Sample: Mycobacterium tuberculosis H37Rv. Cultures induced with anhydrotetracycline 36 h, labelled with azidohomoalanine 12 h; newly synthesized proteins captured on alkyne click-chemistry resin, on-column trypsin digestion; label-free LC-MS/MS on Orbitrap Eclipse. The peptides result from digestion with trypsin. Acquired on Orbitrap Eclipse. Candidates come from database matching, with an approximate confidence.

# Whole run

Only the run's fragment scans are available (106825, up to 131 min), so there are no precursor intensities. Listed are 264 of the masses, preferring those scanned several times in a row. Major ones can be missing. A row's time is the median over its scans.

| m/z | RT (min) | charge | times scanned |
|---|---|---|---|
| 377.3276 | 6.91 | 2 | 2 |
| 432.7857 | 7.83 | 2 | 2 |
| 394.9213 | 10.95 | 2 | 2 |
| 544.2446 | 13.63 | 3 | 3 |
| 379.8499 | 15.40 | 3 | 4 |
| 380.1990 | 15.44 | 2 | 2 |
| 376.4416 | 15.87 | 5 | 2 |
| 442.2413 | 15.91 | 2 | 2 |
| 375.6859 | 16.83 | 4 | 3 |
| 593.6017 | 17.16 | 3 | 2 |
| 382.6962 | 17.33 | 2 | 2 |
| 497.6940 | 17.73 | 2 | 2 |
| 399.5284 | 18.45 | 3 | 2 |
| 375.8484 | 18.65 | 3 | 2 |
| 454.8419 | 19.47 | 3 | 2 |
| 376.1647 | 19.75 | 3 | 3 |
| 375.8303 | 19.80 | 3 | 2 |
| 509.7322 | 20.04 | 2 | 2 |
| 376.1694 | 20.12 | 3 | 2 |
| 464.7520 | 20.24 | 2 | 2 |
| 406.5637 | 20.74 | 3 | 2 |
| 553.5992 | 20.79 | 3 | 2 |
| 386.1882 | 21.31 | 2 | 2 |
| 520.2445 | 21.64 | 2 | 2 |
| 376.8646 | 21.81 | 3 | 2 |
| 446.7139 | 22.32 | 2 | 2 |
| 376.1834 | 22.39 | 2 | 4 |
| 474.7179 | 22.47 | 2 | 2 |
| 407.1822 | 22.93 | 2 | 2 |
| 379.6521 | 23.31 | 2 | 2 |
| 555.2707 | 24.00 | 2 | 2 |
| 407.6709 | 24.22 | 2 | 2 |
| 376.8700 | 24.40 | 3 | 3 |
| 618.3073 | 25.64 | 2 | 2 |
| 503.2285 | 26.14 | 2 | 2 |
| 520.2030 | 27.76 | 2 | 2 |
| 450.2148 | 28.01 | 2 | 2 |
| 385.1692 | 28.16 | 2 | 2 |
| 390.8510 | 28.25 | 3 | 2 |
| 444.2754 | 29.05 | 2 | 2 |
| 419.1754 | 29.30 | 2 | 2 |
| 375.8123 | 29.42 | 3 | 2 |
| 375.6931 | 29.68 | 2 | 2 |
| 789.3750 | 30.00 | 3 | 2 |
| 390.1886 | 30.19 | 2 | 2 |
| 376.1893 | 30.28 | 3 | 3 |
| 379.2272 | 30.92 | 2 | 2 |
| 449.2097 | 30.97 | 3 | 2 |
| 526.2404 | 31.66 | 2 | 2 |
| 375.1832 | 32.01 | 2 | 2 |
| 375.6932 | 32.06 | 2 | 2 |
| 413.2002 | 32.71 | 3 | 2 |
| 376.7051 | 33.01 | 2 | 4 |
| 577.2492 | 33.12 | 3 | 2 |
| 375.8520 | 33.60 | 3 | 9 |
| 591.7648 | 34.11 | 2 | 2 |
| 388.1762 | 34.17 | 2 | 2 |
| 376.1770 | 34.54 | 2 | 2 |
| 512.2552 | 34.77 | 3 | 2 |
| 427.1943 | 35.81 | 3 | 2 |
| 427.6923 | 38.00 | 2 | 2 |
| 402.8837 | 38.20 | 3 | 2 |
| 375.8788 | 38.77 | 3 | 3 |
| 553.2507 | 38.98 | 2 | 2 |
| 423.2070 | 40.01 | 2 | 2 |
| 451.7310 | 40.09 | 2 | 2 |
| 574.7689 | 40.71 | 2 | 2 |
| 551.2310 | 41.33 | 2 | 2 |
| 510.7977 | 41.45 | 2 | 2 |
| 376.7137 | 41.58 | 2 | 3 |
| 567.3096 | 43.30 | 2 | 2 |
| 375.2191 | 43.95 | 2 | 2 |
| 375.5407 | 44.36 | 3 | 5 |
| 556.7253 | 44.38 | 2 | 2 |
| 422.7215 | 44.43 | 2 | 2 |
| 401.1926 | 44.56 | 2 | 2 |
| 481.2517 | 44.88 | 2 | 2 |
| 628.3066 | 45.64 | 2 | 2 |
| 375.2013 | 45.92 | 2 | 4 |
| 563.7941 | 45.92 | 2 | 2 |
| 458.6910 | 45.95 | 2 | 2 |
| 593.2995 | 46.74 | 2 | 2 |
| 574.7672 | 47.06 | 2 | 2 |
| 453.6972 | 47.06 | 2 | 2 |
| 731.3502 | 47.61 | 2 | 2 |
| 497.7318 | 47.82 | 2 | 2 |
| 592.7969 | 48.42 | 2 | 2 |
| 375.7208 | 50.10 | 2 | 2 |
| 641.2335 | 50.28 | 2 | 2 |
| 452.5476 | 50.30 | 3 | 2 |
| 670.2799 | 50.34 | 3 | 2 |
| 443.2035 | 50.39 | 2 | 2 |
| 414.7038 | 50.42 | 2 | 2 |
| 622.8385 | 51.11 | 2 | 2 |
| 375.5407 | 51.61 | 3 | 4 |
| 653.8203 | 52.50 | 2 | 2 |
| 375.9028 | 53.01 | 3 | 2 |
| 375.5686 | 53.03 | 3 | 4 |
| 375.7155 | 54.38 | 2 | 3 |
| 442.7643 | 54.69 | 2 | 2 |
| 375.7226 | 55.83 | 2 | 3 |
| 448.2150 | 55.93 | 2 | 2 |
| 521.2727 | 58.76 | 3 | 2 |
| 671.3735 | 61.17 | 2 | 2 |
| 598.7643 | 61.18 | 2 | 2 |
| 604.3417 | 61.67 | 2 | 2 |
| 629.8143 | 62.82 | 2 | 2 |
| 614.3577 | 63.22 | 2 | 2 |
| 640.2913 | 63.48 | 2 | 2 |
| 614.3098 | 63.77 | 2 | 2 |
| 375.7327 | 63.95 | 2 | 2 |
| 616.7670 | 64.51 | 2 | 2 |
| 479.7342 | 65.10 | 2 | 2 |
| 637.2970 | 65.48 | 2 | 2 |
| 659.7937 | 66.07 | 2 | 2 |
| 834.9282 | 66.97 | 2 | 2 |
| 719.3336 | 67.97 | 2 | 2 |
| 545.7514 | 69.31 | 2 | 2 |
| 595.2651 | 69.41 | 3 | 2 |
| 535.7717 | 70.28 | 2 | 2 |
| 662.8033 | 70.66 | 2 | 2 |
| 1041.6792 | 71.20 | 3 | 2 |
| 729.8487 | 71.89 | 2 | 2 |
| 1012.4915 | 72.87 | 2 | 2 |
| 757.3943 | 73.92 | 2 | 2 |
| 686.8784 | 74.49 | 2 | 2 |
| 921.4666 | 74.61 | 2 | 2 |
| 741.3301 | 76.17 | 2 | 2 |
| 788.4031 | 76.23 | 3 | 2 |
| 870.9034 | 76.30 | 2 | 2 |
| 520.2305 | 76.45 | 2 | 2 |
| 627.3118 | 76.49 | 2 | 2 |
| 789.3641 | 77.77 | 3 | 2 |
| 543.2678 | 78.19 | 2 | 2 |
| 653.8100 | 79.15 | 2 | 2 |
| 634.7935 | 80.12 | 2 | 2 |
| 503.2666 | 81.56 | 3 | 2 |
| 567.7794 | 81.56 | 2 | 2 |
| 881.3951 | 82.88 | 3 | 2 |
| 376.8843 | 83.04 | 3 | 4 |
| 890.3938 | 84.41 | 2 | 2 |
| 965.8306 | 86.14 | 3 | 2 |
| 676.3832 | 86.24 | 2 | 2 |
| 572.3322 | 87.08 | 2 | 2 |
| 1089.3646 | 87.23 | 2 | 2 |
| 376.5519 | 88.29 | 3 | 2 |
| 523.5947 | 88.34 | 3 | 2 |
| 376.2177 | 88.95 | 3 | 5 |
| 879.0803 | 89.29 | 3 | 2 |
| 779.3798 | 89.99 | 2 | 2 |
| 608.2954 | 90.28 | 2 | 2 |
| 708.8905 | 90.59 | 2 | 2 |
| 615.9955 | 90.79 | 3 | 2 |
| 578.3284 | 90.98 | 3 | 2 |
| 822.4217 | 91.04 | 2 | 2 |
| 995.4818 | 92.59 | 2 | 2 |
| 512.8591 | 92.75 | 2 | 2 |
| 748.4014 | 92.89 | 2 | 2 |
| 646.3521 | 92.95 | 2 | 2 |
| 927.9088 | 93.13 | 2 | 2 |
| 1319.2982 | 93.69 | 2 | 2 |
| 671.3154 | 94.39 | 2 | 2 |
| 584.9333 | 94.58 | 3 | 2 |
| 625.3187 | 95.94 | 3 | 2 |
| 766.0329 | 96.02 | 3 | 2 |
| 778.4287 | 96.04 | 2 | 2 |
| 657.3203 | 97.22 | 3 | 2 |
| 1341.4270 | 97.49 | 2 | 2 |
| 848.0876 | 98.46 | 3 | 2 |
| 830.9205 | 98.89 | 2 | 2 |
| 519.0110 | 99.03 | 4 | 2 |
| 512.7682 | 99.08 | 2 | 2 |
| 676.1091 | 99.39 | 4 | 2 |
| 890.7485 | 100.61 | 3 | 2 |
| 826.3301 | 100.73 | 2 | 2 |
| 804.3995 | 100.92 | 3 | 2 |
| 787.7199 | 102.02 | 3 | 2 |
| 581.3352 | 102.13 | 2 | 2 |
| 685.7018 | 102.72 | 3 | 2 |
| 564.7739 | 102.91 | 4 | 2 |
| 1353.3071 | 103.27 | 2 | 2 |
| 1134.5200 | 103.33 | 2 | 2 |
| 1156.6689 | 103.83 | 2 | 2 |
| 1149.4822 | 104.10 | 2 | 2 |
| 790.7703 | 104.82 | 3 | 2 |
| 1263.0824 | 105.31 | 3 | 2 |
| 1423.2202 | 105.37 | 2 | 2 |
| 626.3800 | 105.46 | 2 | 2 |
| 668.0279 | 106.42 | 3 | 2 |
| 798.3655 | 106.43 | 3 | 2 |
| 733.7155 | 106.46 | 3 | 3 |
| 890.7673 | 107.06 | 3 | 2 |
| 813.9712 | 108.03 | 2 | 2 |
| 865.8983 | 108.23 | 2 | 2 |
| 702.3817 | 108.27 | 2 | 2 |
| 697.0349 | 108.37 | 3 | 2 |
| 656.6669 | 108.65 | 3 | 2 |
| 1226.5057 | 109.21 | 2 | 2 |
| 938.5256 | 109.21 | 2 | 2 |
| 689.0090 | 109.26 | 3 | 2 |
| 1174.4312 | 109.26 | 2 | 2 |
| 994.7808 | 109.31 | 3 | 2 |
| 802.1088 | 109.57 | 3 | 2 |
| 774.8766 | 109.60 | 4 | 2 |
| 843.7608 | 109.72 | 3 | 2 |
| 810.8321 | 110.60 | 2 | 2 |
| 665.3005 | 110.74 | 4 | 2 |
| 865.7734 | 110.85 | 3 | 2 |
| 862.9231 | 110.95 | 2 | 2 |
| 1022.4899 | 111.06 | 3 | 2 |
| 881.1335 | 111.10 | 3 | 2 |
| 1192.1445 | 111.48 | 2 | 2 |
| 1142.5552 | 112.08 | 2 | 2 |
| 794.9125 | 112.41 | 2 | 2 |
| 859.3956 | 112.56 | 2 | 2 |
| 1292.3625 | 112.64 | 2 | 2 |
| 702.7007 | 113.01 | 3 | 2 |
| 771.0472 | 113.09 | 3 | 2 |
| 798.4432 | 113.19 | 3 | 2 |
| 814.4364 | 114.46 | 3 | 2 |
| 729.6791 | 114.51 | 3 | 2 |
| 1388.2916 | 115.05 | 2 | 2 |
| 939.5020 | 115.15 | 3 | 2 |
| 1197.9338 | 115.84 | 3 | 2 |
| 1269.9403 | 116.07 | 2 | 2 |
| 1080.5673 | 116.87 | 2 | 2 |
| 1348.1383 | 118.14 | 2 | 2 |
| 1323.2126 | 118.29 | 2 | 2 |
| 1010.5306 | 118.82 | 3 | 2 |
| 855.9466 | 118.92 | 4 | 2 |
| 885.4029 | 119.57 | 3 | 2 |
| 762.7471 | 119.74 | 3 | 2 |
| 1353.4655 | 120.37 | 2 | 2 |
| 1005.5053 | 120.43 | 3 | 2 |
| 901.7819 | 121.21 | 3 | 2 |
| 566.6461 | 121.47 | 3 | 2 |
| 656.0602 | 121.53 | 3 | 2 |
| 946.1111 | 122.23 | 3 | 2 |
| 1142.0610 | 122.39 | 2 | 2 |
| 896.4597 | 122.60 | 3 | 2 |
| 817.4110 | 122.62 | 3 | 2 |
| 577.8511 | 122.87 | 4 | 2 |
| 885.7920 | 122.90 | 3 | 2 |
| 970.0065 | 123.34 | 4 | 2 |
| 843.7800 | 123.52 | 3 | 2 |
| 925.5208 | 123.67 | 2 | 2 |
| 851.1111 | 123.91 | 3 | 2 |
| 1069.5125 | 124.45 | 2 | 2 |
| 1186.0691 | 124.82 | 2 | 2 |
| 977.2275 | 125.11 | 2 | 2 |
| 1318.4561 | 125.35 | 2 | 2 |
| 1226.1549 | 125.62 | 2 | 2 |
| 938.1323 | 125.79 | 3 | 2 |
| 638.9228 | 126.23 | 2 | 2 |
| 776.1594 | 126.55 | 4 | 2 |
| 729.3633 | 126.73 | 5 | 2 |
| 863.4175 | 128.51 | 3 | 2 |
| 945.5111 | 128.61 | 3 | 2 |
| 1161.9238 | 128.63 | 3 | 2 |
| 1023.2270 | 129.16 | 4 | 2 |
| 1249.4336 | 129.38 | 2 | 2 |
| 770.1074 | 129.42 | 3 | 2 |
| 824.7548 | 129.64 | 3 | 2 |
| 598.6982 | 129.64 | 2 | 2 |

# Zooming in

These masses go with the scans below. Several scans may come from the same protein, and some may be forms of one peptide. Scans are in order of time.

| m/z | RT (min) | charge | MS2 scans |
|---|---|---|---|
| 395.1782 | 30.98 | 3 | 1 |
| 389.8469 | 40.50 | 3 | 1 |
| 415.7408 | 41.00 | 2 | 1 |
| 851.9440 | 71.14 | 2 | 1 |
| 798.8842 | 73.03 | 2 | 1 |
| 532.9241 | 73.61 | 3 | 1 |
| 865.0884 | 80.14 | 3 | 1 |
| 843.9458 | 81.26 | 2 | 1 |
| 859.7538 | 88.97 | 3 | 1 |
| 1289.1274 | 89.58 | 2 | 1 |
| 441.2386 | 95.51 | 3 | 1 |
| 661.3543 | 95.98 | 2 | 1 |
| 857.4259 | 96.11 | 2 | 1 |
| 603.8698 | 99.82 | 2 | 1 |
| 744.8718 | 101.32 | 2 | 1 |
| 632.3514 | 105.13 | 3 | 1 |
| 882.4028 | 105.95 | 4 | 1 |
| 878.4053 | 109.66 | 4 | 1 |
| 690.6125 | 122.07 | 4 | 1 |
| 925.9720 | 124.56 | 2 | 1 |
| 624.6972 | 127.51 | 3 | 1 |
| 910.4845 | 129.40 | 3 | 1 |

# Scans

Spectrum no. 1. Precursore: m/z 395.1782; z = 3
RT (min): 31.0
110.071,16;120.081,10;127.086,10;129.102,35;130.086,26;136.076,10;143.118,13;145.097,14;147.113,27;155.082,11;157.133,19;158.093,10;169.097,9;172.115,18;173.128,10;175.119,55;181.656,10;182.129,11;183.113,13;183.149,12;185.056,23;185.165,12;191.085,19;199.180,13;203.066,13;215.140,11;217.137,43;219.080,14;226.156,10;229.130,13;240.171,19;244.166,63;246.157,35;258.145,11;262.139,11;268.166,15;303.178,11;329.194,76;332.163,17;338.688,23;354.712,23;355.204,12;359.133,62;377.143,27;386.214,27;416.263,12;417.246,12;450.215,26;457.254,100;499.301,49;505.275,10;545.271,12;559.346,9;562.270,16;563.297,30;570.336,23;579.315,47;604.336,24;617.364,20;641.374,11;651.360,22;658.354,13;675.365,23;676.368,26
Annotated peaks: y1 +K = 147.113 | y2 +D = 262.139 | y1-18 = 129.102 | y1-17 = 130.086 | immonium H = 110.071 | immonium F = 120.081 | immonium Y = 136.076
Rank 1: GAM(ox)YHQFADK
Estimated confidence: 0.60
Likely interfering peptide: M(ox)ALPNAR (2+, m/z 394.71): y1 = 175.119 | b2 = 219.080 | y2 = 246.157 | b3 = 332.163 | y4 = 457.254 | y5 = 570.336 | y6 = 641.374

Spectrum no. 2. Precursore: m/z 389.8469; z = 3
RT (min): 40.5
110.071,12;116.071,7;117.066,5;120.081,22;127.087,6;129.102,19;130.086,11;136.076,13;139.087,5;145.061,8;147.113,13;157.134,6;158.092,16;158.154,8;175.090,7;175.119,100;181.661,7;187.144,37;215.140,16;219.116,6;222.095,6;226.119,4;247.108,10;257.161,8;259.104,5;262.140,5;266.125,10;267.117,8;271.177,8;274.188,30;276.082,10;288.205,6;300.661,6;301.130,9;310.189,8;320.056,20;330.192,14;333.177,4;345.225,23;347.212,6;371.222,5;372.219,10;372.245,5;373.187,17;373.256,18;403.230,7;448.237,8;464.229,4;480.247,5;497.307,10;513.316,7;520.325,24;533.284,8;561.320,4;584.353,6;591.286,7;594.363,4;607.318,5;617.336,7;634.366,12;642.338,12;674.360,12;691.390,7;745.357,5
Annotated peaks: y1 +K = 147.113 | y2 +D = 262.140 | y3 +A = 333.177 | y4 +F = 480.247 | y6 +HQ = 745.357 | y6^2 = 373.187 | y1-18 = 129.102 | y1-17 = 130.086 | y5-17 = 591.286 | immonium H = 110.071 | immonium F = 120.081 | immonium Y = 136.076
Rank 1: GAMYHQFADK
Estimated confidence: 0.99

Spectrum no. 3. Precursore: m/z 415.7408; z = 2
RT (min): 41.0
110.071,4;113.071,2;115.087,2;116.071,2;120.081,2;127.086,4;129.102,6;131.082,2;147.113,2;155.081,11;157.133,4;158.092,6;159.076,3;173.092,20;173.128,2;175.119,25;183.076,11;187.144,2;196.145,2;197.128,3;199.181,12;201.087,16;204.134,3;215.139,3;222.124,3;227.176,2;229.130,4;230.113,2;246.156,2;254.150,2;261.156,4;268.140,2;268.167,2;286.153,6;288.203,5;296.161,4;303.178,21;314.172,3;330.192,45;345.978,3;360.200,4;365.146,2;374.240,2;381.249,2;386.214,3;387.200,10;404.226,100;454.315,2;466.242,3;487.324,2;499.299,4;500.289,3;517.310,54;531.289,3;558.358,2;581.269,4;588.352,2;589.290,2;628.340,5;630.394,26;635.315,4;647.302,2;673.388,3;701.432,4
Annotated peaks: y1 +R = 175.119 | y2 +A = 246.156 | y3 +G = 303.178 | y4 +T = 404.226 | y5 +I = 517.310 | y6 +L = 630.394 | y7 +A = 701.432 | b2 +EA = 201.087 | b3 +L = 314.172 | y1-17 = 158.092 | y2-17 = 229.130 | y3-17 = 286.153 | y4-18 = 386.214 | y4-17 = 387.200 | y5-18 = 499.299 | y5-17 = 500.289 | b2-18 = 183.076 | b3-18 = 296.161 | a2 = 173.092 | int TG-28 = 131.082 | int TG = 159.076 | int IT-28 = 187.144 | int IT-18 = 197.128 | int LI-28 = 199.181 | int IT = 215.139 | int LI = 227.176 | int TGA = 230.113
Rank 1: EALITGAR
Estimated confidence: 0.99

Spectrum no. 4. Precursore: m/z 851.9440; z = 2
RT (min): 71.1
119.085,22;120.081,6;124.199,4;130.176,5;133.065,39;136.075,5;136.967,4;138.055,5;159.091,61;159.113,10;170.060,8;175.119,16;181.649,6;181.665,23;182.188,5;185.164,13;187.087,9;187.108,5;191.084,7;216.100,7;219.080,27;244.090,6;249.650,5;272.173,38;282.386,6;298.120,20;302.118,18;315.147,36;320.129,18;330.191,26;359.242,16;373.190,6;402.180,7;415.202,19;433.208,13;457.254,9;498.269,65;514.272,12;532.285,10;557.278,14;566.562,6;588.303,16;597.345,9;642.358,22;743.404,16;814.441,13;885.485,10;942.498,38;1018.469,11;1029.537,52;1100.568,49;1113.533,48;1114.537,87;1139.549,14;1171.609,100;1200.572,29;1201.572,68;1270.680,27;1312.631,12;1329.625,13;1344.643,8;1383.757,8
Annotated peaks: y1 +R = 175.119 | y3 +AI = 359.242 | y6 +PAD = 642.358 | y7 +T = 743.404 | y8 +A = 814.441 | y9 +A = 885.485 | y10 +G = 942.498 | y11 +S = 1029.537 | y12 +A = 1100.568 | y13 +A = 1171.609 | y14 +V = 1270.680 | y15 +L = 1383.757 | b2 +M(ox)A = 219.080 | b3 +T = 320.129 | b4 +L = 433.208 | b5 +V = 532.285 | b15 = 1344.643 | b3-18 = 302.118 | b4-18 = 415.202 | b5-18 = 514.272 | a2 = 191.084
Rank 1: M(ox)ATLVAASGAATPADAIR
Estimated confidence: 0.99
Likely interfering peptide: SVWQSPTSC(cam)AVPEPR (2+, m/z 850.91): b2 = 187.108 | y2 = 272.173 | b3 = 373.190 | y4 = 498.269 | y10 = 1113.533 | y11 = 1200.572

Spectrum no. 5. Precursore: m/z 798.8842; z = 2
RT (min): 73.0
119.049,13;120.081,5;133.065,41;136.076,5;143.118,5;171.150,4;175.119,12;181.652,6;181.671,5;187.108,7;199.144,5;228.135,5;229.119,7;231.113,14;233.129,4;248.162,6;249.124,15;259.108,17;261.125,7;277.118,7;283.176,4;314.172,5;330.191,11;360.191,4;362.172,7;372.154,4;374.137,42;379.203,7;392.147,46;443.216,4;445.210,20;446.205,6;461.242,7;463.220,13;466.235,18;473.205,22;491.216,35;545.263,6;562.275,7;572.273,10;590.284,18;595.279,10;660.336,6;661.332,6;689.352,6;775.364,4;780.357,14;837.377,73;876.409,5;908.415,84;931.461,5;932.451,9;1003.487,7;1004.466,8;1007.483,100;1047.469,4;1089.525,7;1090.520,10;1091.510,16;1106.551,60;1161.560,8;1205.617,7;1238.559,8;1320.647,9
Annotated peaks: y2 +TK = 248.162 | y3 +M = 379.203 | y4 +S = 466.235 | y5 +E = 595.279 | y7 +GQ = 780.357 | y8 +G = 837.377 | y9 +A = 908.415 | y10 +V = 1007.483 | y11 +V = 1106.551 | y12 +V = 1205.617 | y13 +D = 1320.647 | b2 +EF = 277.118 | b3 +D = 392.147 | b4 +V = 491.216 | b5 +V = 590.284 | b6 +V = 689.352 | y3-17 = 362.172 | y9-17^2 = 446.205 | y11-17 = 1089.525 | y11-17^2 = 545.263 | b2-18 = 259.108 | b3-18 = 374.137 | b4-18 = 473.205 | b5-18 = 572.273 | a2 = 249.124 | a4 = 463.220 | int VV-28 = 171.150 | int VV = 199.144 | int VAG = 228.135 | int DVV = 314.172 | int GGQE = 372.154 | int FDVV = 461.242 | immonium F = 120.081
Rank 1: EFDVVVAGGQESMTK
Estimated confidence: 0.99

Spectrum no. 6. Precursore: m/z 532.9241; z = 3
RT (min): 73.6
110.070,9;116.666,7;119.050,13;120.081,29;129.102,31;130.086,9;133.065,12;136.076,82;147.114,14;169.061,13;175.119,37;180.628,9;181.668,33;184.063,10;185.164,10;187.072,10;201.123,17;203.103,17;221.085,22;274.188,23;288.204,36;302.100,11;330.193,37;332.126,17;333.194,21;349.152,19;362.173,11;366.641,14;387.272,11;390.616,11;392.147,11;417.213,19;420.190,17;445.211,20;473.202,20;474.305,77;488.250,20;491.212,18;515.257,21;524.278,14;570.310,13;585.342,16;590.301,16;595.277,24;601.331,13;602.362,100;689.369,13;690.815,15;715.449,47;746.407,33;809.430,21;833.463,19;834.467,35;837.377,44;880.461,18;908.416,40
The same neutral mass as scan 5, in a different charge state. Recurring here: scan 5's b3, b4, y5, y8 and y9.
Annotated peaks: y1 +K = 147.114 | y5 = 595.277 | y6^2 +Q = 362.173 | y8 +GG = 837.377 | y9 +A = 908.416 | b3 +EFD = 392.147 | b4 +V = 491.212 | y1-18 = 129.102 | y1-17 = 130.086 | b4-18 = 473.202 | immonium F = 120.081
Rank 1: EFDVVVAGGQESMTK
Estimated confidence: 0.99

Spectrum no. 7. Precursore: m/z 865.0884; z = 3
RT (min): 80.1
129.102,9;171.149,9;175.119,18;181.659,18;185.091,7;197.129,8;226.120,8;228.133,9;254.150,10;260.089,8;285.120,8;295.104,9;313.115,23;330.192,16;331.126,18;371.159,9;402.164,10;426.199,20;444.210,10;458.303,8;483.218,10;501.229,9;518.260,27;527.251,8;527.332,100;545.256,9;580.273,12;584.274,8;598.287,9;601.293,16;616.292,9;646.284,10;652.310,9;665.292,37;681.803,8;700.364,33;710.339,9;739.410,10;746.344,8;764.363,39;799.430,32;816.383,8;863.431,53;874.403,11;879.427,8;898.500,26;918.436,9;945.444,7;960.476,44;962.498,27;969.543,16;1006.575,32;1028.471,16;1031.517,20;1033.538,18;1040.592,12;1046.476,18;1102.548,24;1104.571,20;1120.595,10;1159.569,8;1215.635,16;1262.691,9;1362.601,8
Annotated peaks: y4 = 518.260 | y5 +M(ox) = 665.292 | y6 +V = 764.363 | y7 +V = 863.431 | y8 +V = 962.498 | y9 +A = 1033.538 | y10 +A = 1104.571 | b4 = 331.126 | b5 +I = 444.210 | b6 +T = 545.256 | b7 +A = 616.292 | b12 = 1046.476 | b13 +I = 1159.569 | y1-18 = 129.102 | y4-17 = 501.229 | y5-64 = 601.293 | y6-64 = 700.364 | y6-18 = 746.344 | y7-64 = 799.430 | y8-64 = 898.500 | y9-64 = 969.543 | b4-18 = 313.115 | b5-18 = 426.199 | b6-18 = 527.251 | b7-18 = 598.287 | b12-18 = 1028.471 | int SDG = 260.089
Rank 1: GDGTITAGSASQISDGAAAVVVM(ox)NQEK
Estimated confidence: 0.99
Likely interfering peptide: VQPSADLSDDPAHNAAPVAPDPGVVR (3+, m/z 865.77): y1 = 175.119 | b2 = 228.133 | y5 = 527.332 | y7 = 739.410 | y10 = 1006.575 | y13 = 1262.691

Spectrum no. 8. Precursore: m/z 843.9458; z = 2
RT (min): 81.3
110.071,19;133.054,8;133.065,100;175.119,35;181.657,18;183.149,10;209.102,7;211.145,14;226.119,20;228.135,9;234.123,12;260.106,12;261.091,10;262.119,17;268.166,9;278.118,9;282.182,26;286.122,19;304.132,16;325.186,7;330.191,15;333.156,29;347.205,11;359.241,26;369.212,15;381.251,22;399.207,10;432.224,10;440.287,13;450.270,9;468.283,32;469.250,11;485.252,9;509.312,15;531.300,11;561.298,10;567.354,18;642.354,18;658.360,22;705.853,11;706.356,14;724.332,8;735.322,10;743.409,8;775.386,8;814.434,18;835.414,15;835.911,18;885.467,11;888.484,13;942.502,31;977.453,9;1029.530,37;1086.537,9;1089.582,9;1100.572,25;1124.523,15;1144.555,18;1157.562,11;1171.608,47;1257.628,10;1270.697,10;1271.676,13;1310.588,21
Compared with scan 4, this peptide measures about 16.00 Da lighter. Shared peaks include scan 4's y1, y3, y6, y7, y10, y11, y12 and y13. Shifted by that mass: that scan's b3 to 304.132.
Annotated peaks: y1 +R = 175.119 | y3 +AI = 359.241 | y6 +PAD = 642.354 | y7 +T = 743.409 | y10 +GAA = 942.502 | y11 +S = 1029.530 | y12 +A = 1100.572 | y13 +A = 1171.608 | b3 +MAT = 304.132 | b7 = 658.360 | b3-18 = 286.122 | b4-18 = 399.207
Rank 1: MATLVAASGAATPADAIR
Estimated confidence: 0.99

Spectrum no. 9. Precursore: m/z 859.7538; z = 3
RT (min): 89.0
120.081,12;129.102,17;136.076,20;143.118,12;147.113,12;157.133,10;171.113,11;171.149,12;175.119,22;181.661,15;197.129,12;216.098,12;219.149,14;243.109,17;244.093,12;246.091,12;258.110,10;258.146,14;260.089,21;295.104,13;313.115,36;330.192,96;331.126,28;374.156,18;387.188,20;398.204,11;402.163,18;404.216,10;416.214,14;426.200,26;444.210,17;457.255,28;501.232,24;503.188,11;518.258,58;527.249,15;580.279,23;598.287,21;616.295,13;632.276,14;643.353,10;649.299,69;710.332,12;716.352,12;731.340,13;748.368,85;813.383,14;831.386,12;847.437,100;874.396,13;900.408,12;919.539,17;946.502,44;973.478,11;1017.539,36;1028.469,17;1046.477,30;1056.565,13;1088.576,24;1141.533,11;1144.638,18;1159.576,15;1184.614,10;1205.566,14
Against scan 7, this peptide measures about 16.00 Da lighter. Recurring here: scan 7's b4, b5, b7, b12 and y4. Shifted by that mass: scan 7's y5 to 649.299, y6 to 748.368, y7 to 847.437, y8 to 946.502, y9 to 1017.539.
Annotated peaks: y1 +K = 147.113 | y3 +QE = 404.216 | y4 +N = 518.258 | y5 +M = 649.299 | y6 +V = 748.368 | y7 +V = 847.437 | y8 +V = 946.502 | y9 +A = 1017.539 | y10 +A = 1088.576 | b4 = 331.126 | b5 +I = 444.210 | b7 +TA = 616.295 | b10 +GSA = 831.386 | b12 +SQ = 1046.477 | y1-18 = 129.102 | y2-18 = 258.146 | y3-17 = 387.188 | y4-17 = 501.232 | y5-17 = 632.276 | y6-17 = 731.340 | b4-18 = 313.115 | b5-18 = 426.200 | b6-18 = 527.249 | b7-18 = 598.287 | b10-18 = 813.383 | b11-18 = 900.408 | b12-18 = 1028.469 | a5 = 416.214 | int AV-28 = 143.118 | int AV = 171.113 | int SQ = 216.098 | int NQ = 243.109 | int DGA = 244.093 | int MN = 246.091 | int QE = 258.110 | int SDG = 260.089
Rank 1: GDGTITAGSASQISDGAAAVVVMNQEK
Estimated confidence: 0.99

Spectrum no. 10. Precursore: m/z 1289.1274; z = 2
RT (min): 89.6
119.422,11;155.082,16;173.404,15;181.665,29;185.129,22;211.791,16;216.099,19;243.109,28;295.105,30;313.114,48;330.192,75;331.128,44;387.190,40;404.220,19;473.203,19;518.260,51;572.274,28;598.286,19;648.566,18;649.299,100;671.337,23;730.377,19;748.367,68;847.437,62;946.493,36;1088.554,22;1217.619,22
Same neutral mass as scan 9, in a different charge state. Shared peaks include scan 9's b4, y3, y4, y5, y6, y7 and y8.
Annotated peaks: y3 +QEK = 404.220 | y4 +N = 518.260 | y5 +M = 649.299 | y6 +V = 748.367 | y7 +V = 847.437 | y8 +V = 946.493 | b4 = 331.128 | y3-17 = 387.190 | b4-18 = 313.114 | b7-18 = 598.286 | int SQ = 216.099 | int NQ = 243.109
Rank 1: GDGTITAGSASQISDGAAAVVVMNQEK
Estimated confidence: 0.90

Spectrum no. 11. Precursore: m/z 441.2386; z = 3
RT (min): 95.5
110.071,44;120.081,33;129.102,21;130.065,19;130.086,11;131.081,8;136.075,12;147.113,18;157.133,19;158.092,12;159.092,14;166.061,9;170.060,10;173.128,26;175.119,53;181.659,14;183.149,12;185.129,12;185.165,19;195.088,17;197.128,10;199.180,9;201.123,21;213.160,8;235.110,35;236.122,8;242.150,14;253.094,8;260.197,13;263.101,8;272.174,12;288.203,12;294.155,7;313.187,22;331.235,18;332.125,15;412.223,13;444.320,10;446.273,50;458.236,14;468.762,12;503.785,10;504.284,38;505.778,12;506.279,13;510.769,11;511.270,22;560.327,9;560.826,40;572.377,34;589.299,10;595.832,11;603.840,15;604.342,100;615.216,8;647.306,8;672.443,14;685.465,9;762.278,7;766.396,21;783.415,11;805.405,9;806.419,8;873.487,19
Annotated peaks: y1 +K = 147.113 | y2 +I = 260.197 | y3 +A = 331.235 | y4 +I = 444.320 | y6 +GA = 572.377 | y7 +L = 685.465 | y12^2 = 603.840 | b2 +DF = 263.101 | y1-18 = 129.102 | y1-17 = 130.086 | b3-18 = 332.125 | a2 = 235.110 | immonium F = 120.081
Rank 1: DFSASELGAIAIK
Estimated confidence: 0.99

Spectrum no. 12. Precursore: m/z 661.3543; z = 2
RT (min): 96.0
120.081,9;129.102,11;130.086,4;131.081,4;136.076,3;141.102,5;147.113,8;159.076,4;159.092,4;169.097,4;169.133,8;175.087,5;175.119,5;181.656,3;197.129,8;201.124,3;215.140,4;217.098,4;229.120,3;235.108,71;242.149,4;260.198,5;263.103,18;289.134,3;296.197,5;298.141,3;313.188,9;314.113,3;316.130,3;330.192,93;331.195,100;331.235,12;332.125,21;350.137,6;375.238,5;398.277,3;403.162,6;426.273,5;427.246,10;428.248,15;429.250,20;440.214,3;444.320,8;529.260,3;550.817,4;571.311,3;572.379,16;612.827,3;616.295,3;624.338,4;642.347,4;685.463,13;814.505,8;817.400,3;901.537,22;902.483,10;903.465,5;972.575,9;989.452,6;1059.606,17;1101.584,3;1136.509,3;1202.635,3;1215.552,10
Same neutral mass as scan 11, at another charge and at about the same time. Recurring here: scan 11's b2, y1, y2, y3, y4, y6 and y7.
Annotated peaks: y1 +K = 147.113 | y2 +I = 260.198 | y3 +A = 331.235 | y4 +I = 444.320 | y6 +GA = 572.379 | y7 +L = 685.463 | y8 +E = 814.505 | y9 +S = 901.537 | y10 +A = 972.575 | y11 +S = 1059.606 | b2 +DF = 263.103 | b3 +S = 350.137 | y1-18 = 129.102 | y1-17 = 130.086 | b3-18 = 332.125 | b4-18 = 403.162 | a2 = 235.108 | int LGA = 242.149 | int GAIA = 313.188 | immonium F = 120.081
Rank 1: DFSASELGAIAIK
Estimated confidence: 0.99

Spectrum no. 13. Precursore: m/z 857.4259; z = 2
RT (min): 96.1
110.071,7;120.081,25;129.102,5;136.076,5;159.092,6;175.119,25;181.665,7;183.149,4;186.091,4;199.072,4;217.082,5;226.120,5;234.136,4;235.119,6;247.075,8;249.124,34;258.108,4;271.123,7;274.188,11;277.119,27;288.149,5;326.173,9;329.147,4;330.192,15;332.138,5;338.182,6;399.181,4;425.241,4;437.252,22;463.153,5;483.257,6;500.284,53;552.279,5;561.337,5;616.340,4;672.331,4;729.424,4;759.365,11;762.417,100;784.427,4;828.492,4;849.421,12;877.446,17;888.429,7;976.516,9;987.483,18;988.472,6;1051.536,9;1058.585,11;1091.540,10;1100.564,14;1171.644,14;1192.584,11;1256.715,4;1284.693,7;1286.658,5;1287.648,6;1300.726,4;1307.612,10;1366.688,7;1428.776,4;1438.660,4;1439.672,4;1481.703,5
Annotated peaks: y1 +R = 175.119 | y2 +V = 274.188 | y4 +PE = 500.284 | y6 +GD = 672.331 | y7 +S = 759.365 | y9 +EV = 987.483 | y10 +L = 1100.564 | y11 +W = 1286.658 | y4-17 = 483.257 | int PEV = 326.173 | immonium W = 159.092
Rank 1: AAVDAWLEVSGDPEVR
Estimated confidence: 0.99
Likely interfering peptide: FEMDTDVDPIDVYR (2+, m/z 857.89): b2 = 277.119 | y2 = 338.182 | y3 = 437.252 | y4 = 552.279 | y6 = 762.417 | y7 = 877.446 | y8 = 976.516 | y9 = 1091.540 | y10 = 1192.584 | y11 = 1307.612 | y12 = 1438.660

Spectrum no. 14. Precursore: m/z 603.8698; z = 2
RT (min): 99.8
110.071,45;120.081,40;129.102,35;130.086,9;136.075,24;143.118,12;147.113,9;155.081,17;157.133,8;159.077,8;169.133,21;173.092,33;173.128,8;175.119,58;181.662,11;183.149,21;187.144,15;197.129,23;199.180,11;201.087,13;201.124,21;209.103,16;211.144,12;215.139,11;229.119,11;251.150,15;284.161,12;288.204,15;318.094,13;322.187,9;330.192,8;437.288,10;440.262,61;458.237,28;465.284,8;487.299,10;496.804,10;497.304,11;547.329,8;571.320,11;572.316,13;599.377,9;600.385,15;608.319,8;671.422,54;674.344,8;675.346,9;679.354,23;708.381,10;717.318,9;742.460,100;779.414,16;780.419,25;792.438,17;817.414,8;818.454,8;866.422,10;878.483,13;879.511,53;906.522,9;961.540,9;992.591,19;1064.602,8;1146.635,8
Annotated peaks: y1 +R = 175.119 | y4 +QLA = 487.299 | y5 +L = 600.385 | y6 +A = 671.422 | y7 +A = 742.460 | y8 +H = 879.511 | y8^2 = 440.262 | y9 +L = 992.591 | y9^2 = 496.804 | y10^2 +T = 547.329 | b2 +IT = 215.139 | b4 +LH = 465.284 | b2-18 = 197.129 | a2 = 187.144 | a4 = 437.288 | int HA = 209.103 | int LH = 251.150 | int LHA = 322.187 | immonium H = 110.071 | y9^2 iso1 = 497.304
Rank 1: ITLHAALQLAR
Estimated confidence: 0.99
Likely interfering peptide: AESDDLDALVAHLPADR (3+, m/z 603.30): b2 = 201.087 | y4 = 458.237 | y5 = 571.320 | y6 = 708.381 | y7 = 779.414 | y8 = 878.483

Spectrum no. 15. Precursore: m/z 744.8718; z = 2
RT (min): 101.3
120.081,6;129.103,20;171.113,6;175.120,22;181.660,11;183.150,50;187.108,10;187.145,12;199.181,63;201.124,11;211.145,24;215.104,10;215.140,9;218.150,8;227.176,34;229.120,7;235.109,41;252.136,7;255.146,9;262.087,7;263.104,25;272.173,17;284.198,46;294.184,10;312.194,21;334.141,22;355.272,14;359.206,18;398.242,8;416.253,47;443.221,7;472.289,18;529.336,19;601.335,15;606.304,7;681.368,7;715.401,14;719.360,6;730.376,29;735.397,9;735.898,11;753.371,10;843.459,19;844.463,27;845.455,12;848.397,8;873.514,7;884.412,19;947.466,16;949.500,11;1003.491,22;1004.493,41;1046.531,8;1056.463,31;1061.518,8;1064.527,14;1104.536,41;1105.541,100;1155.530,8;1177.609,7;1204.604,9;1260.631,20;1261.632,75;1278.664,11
Annotated peaks: y1 +R = 175.120 | y6 = 719.360 | y7 +E = 848.397 | y8 +V = 947.466 | y9 +V = 1046.531 | b2 +DV = 215.104 | b4 +VE = 443.221 | a2 = 187.108
Rank 1: DVVEVVEQDVMAR
Estimated confidence: 0.90
Likely interfering peptide: LLGVTC(cam)LEELSPR (2+, m/z 743.90): b2 = 227.176 | y2 = 272.173 | b3 = 284.198 | y3 = 359.206 | y4 = 472.289 | y5 = 601.335 | y6 = 730.376 | y7 = 843.459 | y8 = 1003.491 | y9 = 1104.536 | y11 = 1260.631

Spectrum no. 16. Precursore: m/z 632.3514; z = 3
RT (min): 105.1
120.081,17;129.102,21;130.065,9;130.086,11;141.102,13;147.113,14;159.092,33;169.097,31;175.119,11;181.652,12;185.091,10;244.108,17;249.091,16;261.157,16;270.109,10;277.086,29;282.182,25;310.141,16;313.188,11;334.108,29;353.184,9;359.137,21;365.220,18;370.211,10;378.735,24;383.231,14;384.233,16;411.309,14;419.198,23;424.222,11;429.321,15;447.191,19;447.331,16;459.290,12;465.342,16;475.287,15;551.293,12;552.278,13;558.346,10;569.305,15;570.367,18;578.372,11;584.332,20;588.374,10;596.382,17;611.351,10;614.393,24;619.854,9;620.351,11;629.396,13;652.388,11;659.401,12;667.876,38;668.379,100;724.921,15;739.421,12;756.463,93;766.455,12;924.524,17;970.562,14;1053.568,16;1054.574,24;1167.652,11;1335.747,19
Annotated peaks: y1 +K = 147.113 | y2 +N = 261.157 | y4 +TI = 475.287 | y5 +L = 588.374 | y6 +A = 659.401 | y7 +P = 756.463 | y7^2 = 378.735 | y9 +DV = 970.562 | b4 = 370.211 | b7 +AAG = 569.305 | b9 +IG = 739.421 | y1-18 = 129.102 | y1-17 = 130.086 | y5-18 = 570.367 | b4-17 = 353.184 | b5-17 = 424.222 | b7-18 = 551.293 | b7-17 = 552.278 | int PAL = 282.182 | int AAVA = 313.188 | int GWD = 359.137 | int PALT = 383.231 | immonium W = 159.092
Rank 1: QAAVAAGIGWDVPALTINK
Estimated confidence: 0.99
Likely interfering peptide: M(ox)EGIIPAIESAHAVAGALK (3+, m/z 632.01): b2 = 277.086 | b3 = 334.108 | b4 = 447.191 | y5 = 459.290 | y7 = 629.396 | y8 = 766.455 | y10 = 924.524 | y11 = 1053.568

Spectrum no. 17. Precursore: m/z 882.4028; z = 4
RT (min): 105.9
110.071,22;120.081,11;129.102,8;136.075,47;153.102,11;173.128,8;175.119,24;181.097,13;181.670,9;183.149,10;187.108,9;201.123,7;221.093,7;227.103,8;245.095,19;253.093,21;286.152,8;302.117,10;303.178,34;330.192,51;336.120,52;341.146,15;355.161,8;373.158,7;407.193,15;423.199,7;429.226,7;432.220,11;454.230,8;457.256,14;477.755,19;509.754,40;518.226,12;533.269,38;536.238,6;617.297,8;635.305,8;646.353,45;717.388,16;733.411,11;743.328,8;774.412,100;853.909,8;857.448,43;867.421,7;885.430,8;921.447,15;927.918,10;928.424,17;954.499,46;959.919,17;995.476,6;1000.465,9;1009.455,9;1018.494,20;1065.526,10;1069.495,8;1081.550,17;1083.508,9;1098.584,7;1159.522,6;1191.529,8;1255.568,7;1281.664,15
Annotated peaks: y1 +R = 175.119 | y2 +Q = 303.178 | y3 +E = 432.220 | y4 +T = 533.269 | y5 +L = 646.353 | y6 +A = 717.388 | y7 +G = 774.412 | y8 +M(ox) = 921.447 | y9 +P = 1018.494 | y9^2 = 509.754 | b2 +YG = 221.093 | b3 +D = 336.120 | b5 +VT = 536.238 | b6 +V = 635.305 | b17^2 = 959.919 | b18^2 +V = 1009.455 | y2-17 = 286.152 | y8-64 = 857.448 | y9-64 = 954.499 | y9-64^2 = 477.755 | b5-18 = 518.226 | b6-18 = 617.297 | b10-64 = 1083.508 | int VT-28 = 173.128 | int VT = 201.123 | int PM(ox) = 245.095 | int DH = 253.093 | int PM(ox)G = 302.117 | int DQP = 341.146 | int QPM(ox) = 373.158 | int DGLH = 423.199 | immonium H = 110.071 | immonium F = 120.081 | immonium Y = 136.075
Rank 1: YGDVTVLDHM(ox)AYDGLHDVFTDQPM(ox)GALTEQR
Estimated confidence: 0.99

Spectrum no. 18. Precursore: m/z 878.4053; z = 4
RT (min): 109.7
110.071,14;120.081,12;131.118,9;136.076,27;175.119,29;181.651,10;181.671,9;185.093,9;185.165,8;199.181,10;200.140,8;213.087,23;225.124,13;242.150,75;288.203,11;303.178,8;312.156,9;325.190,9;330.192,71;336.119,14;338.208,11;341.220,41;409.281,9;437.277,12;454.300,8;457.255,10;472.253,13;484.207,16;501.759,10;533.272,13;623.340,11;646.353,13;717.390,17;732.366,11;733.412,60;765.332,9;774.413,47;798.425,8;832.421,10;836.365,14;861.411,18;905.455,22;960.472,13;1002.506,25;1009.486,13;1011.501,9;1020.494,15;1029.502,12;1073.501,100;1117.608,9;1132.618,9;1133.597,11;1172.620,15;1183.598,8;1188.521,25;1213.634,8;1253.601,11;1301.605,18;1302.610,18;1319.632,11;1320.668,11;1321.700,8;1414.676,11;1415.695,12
Against scan 17, this peptide measures about 15.99 Da lighter. Recurring here: scan 17's b3, y1, y2, y4, y5, y6 and y7. Shifted by that mass, divided by the ion's charge: scan 17's y8 to 905.455, y9 to 1002.506, y9^2 to 501.759.
Annotated peaks: y1 +R = 175.119 | y2 +Q = 303.178 | y4 +TE = 533.272 | y5 +L = 646.353 | y6 +A = 717.390 | y7 +G = 774.413 | y8 +M = 905.455 | y9 +P = 1002.506 | y9^2 = 501.759 | b3 +YGD = 336.119 | int GAL = 242.150 | immonium H = 110.071 | immonium F = 120.081 | immonium Y = 136.076
Rank 1: YGDVTVLDHM(ox)AYDGLHDVFTDQPMGALTEQR
Estimated confidence: 0.90

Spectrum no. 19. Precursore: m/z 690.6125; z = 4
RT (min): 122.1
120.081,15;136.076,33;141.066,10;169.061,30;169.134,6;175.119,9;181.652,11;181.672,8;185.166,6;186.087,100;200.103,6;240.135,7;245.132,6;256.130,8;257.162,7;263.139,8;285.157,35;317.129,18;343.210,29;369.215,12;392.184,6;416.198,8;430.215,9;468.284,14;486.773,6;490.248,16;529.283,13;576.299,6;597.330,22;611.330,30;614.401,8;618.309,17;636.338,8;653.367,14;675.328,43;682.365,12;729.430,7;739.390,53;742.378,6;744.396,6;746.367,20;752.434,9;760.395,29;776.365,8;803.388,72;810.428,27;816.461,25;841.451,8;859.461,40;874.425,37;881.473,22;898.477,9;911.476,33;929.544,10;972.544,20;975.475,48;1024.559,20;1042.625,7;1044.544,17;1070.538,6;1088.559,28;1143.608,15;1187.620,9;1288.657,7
Annotated peaks: y1 +R = 175.119 | y3 +PA = 343.210 | y4 +M(ox) = 490.248 | y5 +Q = 618.309 | y6 +G = 675.328 | y7 +A = 746.367 | y8 +G = 803.388 | y9 +A = 874.425 | y10 +T = 975.475 | y11 +L = 1088.559 | y12 +V = 1187.620 | b2 +AN = 186.087 | b3 +V = 285.157 | b7 = 653.367 | b8 +V = 752.434 | b9 +E = 881.473 | b10 +Y = 1044.544 | b11 +V = 1143.608 | y6-64 = 611.330 | y7-64 = 682.365 | y8-64 = 739.390 | y9-64 = 810.428 | y10-64 = 911.476 | y11-64 = 1024.559 | y11-18 = 1070.538 | b2-17 = 169.061 | b7-17 = 636.338 | a3 = 257.162 | int AGA = 200.103 | int IM = 245.132 | int PAS = 256.130 | int YV = 263.139 | int MGQ = 317.129 | int PASL = 369.215 | int VEY = 392.184 | int MGQV = 416.198 | int IMGQ = 430.215 | int PASLV = 468.284 | int PASLVE = 597.330 | immonium Y = 136.076
Rank 1: ANVPASLVEYVIMGQVLTAGAGQM(ox)PAR
Estimated confidence: 0.99

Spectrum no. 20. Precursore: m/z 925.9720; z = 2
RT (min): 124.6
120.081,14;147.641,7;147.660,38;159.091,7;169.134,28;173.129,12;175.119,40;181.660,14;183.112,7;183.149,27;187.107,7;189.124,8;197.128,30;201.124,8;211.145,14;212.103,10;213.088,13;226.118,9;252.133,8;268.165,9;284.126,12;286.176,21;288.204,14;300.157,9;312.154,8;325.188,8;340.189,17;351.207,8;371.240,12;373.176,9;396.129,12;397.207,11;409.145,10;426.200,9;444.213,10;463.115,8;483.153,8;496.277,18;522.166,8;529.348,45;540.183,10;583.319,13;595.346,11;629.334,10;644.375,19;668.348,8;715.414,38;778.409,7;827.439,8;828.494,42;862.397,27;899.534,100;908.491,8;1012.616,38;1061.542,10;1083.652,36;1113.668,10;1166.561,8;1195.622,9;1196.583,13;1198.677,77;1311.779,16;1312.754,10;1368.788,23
Annotated peaks: y1 +R = 175.119 | y2 +I = 288.204 | y4 +QL = 529.348 | y5 +D = 644.375 | y6 +A = 715.414 | y7 +L = 828.494 | y8 +A = 899.534 | y9 +I = 1012.616 | y10 +A = 1083.652 | y11 +D = 1198.677 | y12 +I = 1311.779 | y13 +G = 1368.788 | b3 +MC(triox)L = 396.129 | b4 +S = 483.153 | b5 +G = 540.183 | b5-18 = 522.166 | int LS-28 = 173.129 | int LS-18 = 183.112 | int LS = 201.124 | int IDA = 300.157 | int SGID = 373.176
Rank 1: MC(triox)LSGIDAIALADQLIR
Estimated confidence: 0.85

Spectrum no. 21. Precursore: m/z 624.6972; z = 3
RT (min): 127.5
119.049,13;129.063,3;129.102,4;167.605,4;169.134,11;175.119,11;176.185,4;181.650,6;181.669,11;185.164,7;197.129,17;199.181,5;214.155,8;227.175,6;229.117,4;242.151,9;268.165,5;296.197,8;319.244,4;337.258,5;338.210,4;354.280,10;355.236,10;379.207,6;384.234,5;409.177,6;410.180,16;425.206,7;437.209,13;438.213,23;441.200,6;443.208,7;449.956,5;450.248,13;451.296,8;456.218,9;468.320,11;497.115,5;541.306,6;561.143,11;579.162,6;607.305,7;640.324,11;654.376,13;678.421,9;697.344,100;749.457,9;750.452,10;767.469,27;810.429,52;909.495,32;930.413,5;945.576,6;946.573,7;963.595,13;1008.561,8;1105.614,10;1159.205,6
Annotated peaks: y1 +R = 175.119 | y3 +GF = 379.207 | y4 +A = 450.248 | y5 +W(kyn) = 640.324 | y6 +G = 697.344 | y7 +L = 810.429 | y8 +V = 909.495 | y9 +V = 1008.561 | y10 +P = 1105.614 | b2 +QL = 242.151 | b3 +I = 355.236 | b4 +L = 468.320 | b7 +LDA = 767.469 | b9 +PV = 963.595 | b3-17 = 338.210 | b4-17 = 451.296 | b6-18 = 678.421 | b7-18 = 749.457 | b7-17 = 750.452 | b9-18 = 945.576 | b9-17 = 946.573 | a2 = 214.155 | int PV-28 = 169.134 | int PV = 197.129 | int LI-28 = 199.181 | int LI = 227.175 | int LD = 229.117 | int APV = 268.165 | int PVV = 296.197
Rank 1: QLILLDAPVVLGW(kyn)AGFR
Estimated confidence: 0.90

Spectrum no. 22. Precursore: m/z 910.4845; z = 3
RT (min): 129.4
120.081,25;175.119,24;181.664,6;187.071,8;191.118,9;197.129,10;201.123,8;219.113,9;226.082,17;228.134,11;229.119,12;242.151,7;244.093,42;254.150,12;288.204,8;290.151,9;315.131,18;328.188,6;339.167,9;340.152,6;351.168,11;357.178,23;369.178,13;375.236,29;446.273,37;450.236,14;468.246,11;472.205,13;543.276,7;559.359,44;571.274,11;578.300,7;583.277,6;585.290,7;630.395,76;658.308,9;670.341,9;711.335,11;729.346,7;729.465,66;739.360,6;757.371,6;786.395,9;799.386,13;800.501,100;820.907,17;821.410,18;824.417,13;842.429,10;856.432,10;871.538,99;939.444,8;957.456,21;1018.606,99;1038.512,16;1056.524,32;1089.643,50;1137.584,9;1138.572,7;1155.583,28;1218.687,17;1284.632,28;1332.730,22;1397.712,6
Annotated peaks: y1 +R = 175.119 | y2 +I = 288.204 | y3 +S = 375.236 | y4 +A = 446.273 | y5 +L = 559.359 | y6 +A = 630.395 | y7 +V = 729.465 | y8 +A = 800.501 | y9 +A = 871.538 | y10 +F = 1018.606 | y11 +A = 1089.643 | y12 +E = 1218.687 | y13 +N = 1332.730 | b2 +EG = 187.071 | b7 = 729.346 | b8 +L = 842.429 | b9 +D = 957.456 | b10 +V = 1056.524 | b11 +V = 1155.583 | b12 +E = 1284.632 | b13 +I = 1397.712 | b4-18 = 369.178 | b5-18 = 468.246 | b6-18 = 583.277 | b7-18 = 711.335 | b8-18 = 824.417 | b9-18 = 939.444 | b10-18 = 1038.512 | b11-18 = 1137.584 | b11-17 = 1138.572 | int AF-28 = 191.118 | int IS = 201.123 | int AF = 219.113 | int IN = 228.134 | int LD = 229.119 | int QL = 242.151 | int DQ = 244.093 | int AFA = 290.151 | int NEA = 315.131 | int LDV = 328.188 | int DQL = 357.178 | int DQLD = 472.205 | immonium F = 120.081
Rank 1: EGISVDQLDVVEINEAFAAVALASIR
Estimated confidence: 0.99

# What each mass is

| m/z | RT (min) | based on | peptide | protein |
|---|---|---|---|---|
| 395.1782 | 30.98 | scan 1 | GAM(ox)YHQFADK (uncertain) | Probable transcriptional regulatory protein (O53623), if the peptide is right |
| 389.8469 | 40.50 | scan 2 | GAMYHQFADK | Probable transcriptional regulatory protein (O53623) |
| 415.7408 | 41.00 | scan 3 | EALITGAR | Probable transcriptional regulatory protein (O53623) |
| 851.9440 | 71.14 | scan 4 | M(ox)ATLVAASGAATPADAIR | Probable transcriptional regulatory protein (O53623) |
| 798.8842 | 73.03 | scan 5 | EFDVVVAGGQESMTK | fadA4 |
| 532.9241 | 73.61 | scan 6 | EFDVVVAGGQESMTK | fadA4 |
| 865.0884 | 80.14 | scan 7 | GDGTITAGSASQISDGAAAVVVM(ox)NQEK | fadA4 |
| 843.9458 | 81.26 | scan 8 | MATLVAASGAATPADAIR | Probable transcriptional regulatory protein (O53623) |
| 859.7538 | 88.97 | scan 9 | GDGTITAGSASQISDGAAAVVVMNQEK | fadA4 |
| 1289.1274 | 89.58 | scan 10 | GDGTITAGSASQISDGAAAVVVMNQEK | fadA4 |
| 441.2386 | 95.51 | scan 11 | DFSASELGAIAIK | fadA4 |
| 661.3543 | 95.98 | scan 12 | DFSASELGAIAIK | fadA4 |
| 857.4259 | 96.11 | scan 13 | AAVDAWLEVSGDPEVR | Probable transcriptional regulatory protein (O53623) |
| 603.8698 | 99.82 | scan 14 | ITLHAALQLAR | fadA4 |
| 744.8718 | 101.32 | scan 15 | DVVEVVEQDVMAR | Probable transcriptional regulatory protein (O53623) |
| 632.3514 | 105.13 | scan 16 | QAAVAAGIGWDVPALTINK | fadA4 |
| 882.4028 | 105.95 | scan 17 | YGDVTVLDHM(ox)AYDGLHDVFTDQPM(ox)GALTEQR | fadA4 |
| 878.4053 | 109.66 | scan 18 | YGDVTVLDHM(ox)AYDGLHDVFTDQPMGALTEQR | fadA4 |
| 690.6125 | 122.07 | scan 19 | ANVPASLVEYVIMGQVLTAGAGQM(ox)PAR | fadA4 |
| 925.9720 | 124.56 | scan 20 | MC(triox)LSGIDAIALADQLIR | fadA4 |
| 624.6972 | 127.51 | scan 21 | QLILLDAPVVLGW(kyn)AGFR | Probable transcriptional regulatory protein (O53623) |
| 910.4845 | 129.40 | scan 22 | EGISVDQLDVVEINEAFAAVALASIR | fadA4 |

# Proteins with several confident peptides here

- Scans 2, 3, 4, 8, 13, 15 and 21: 6 peptides of Probable transcriptional regulatory protein (Rv0078, O53623). These scans cover residues 17-24, 49-58 and 64-127 of its 201 residues. Scan 1 may belong here too.
- Scans 5, 6, 7, 9, 10, 11, 12, 14, 16, 17, 18, 19, 20 and 22: 9 peptides of Probable acetyl-CoA acetyltransferase (fadA4, P9WG69). These scans cover residues 23-35, 41-103, 106-120, 134-164, 238-264, 304-329 and 358-368 of its 393 residues.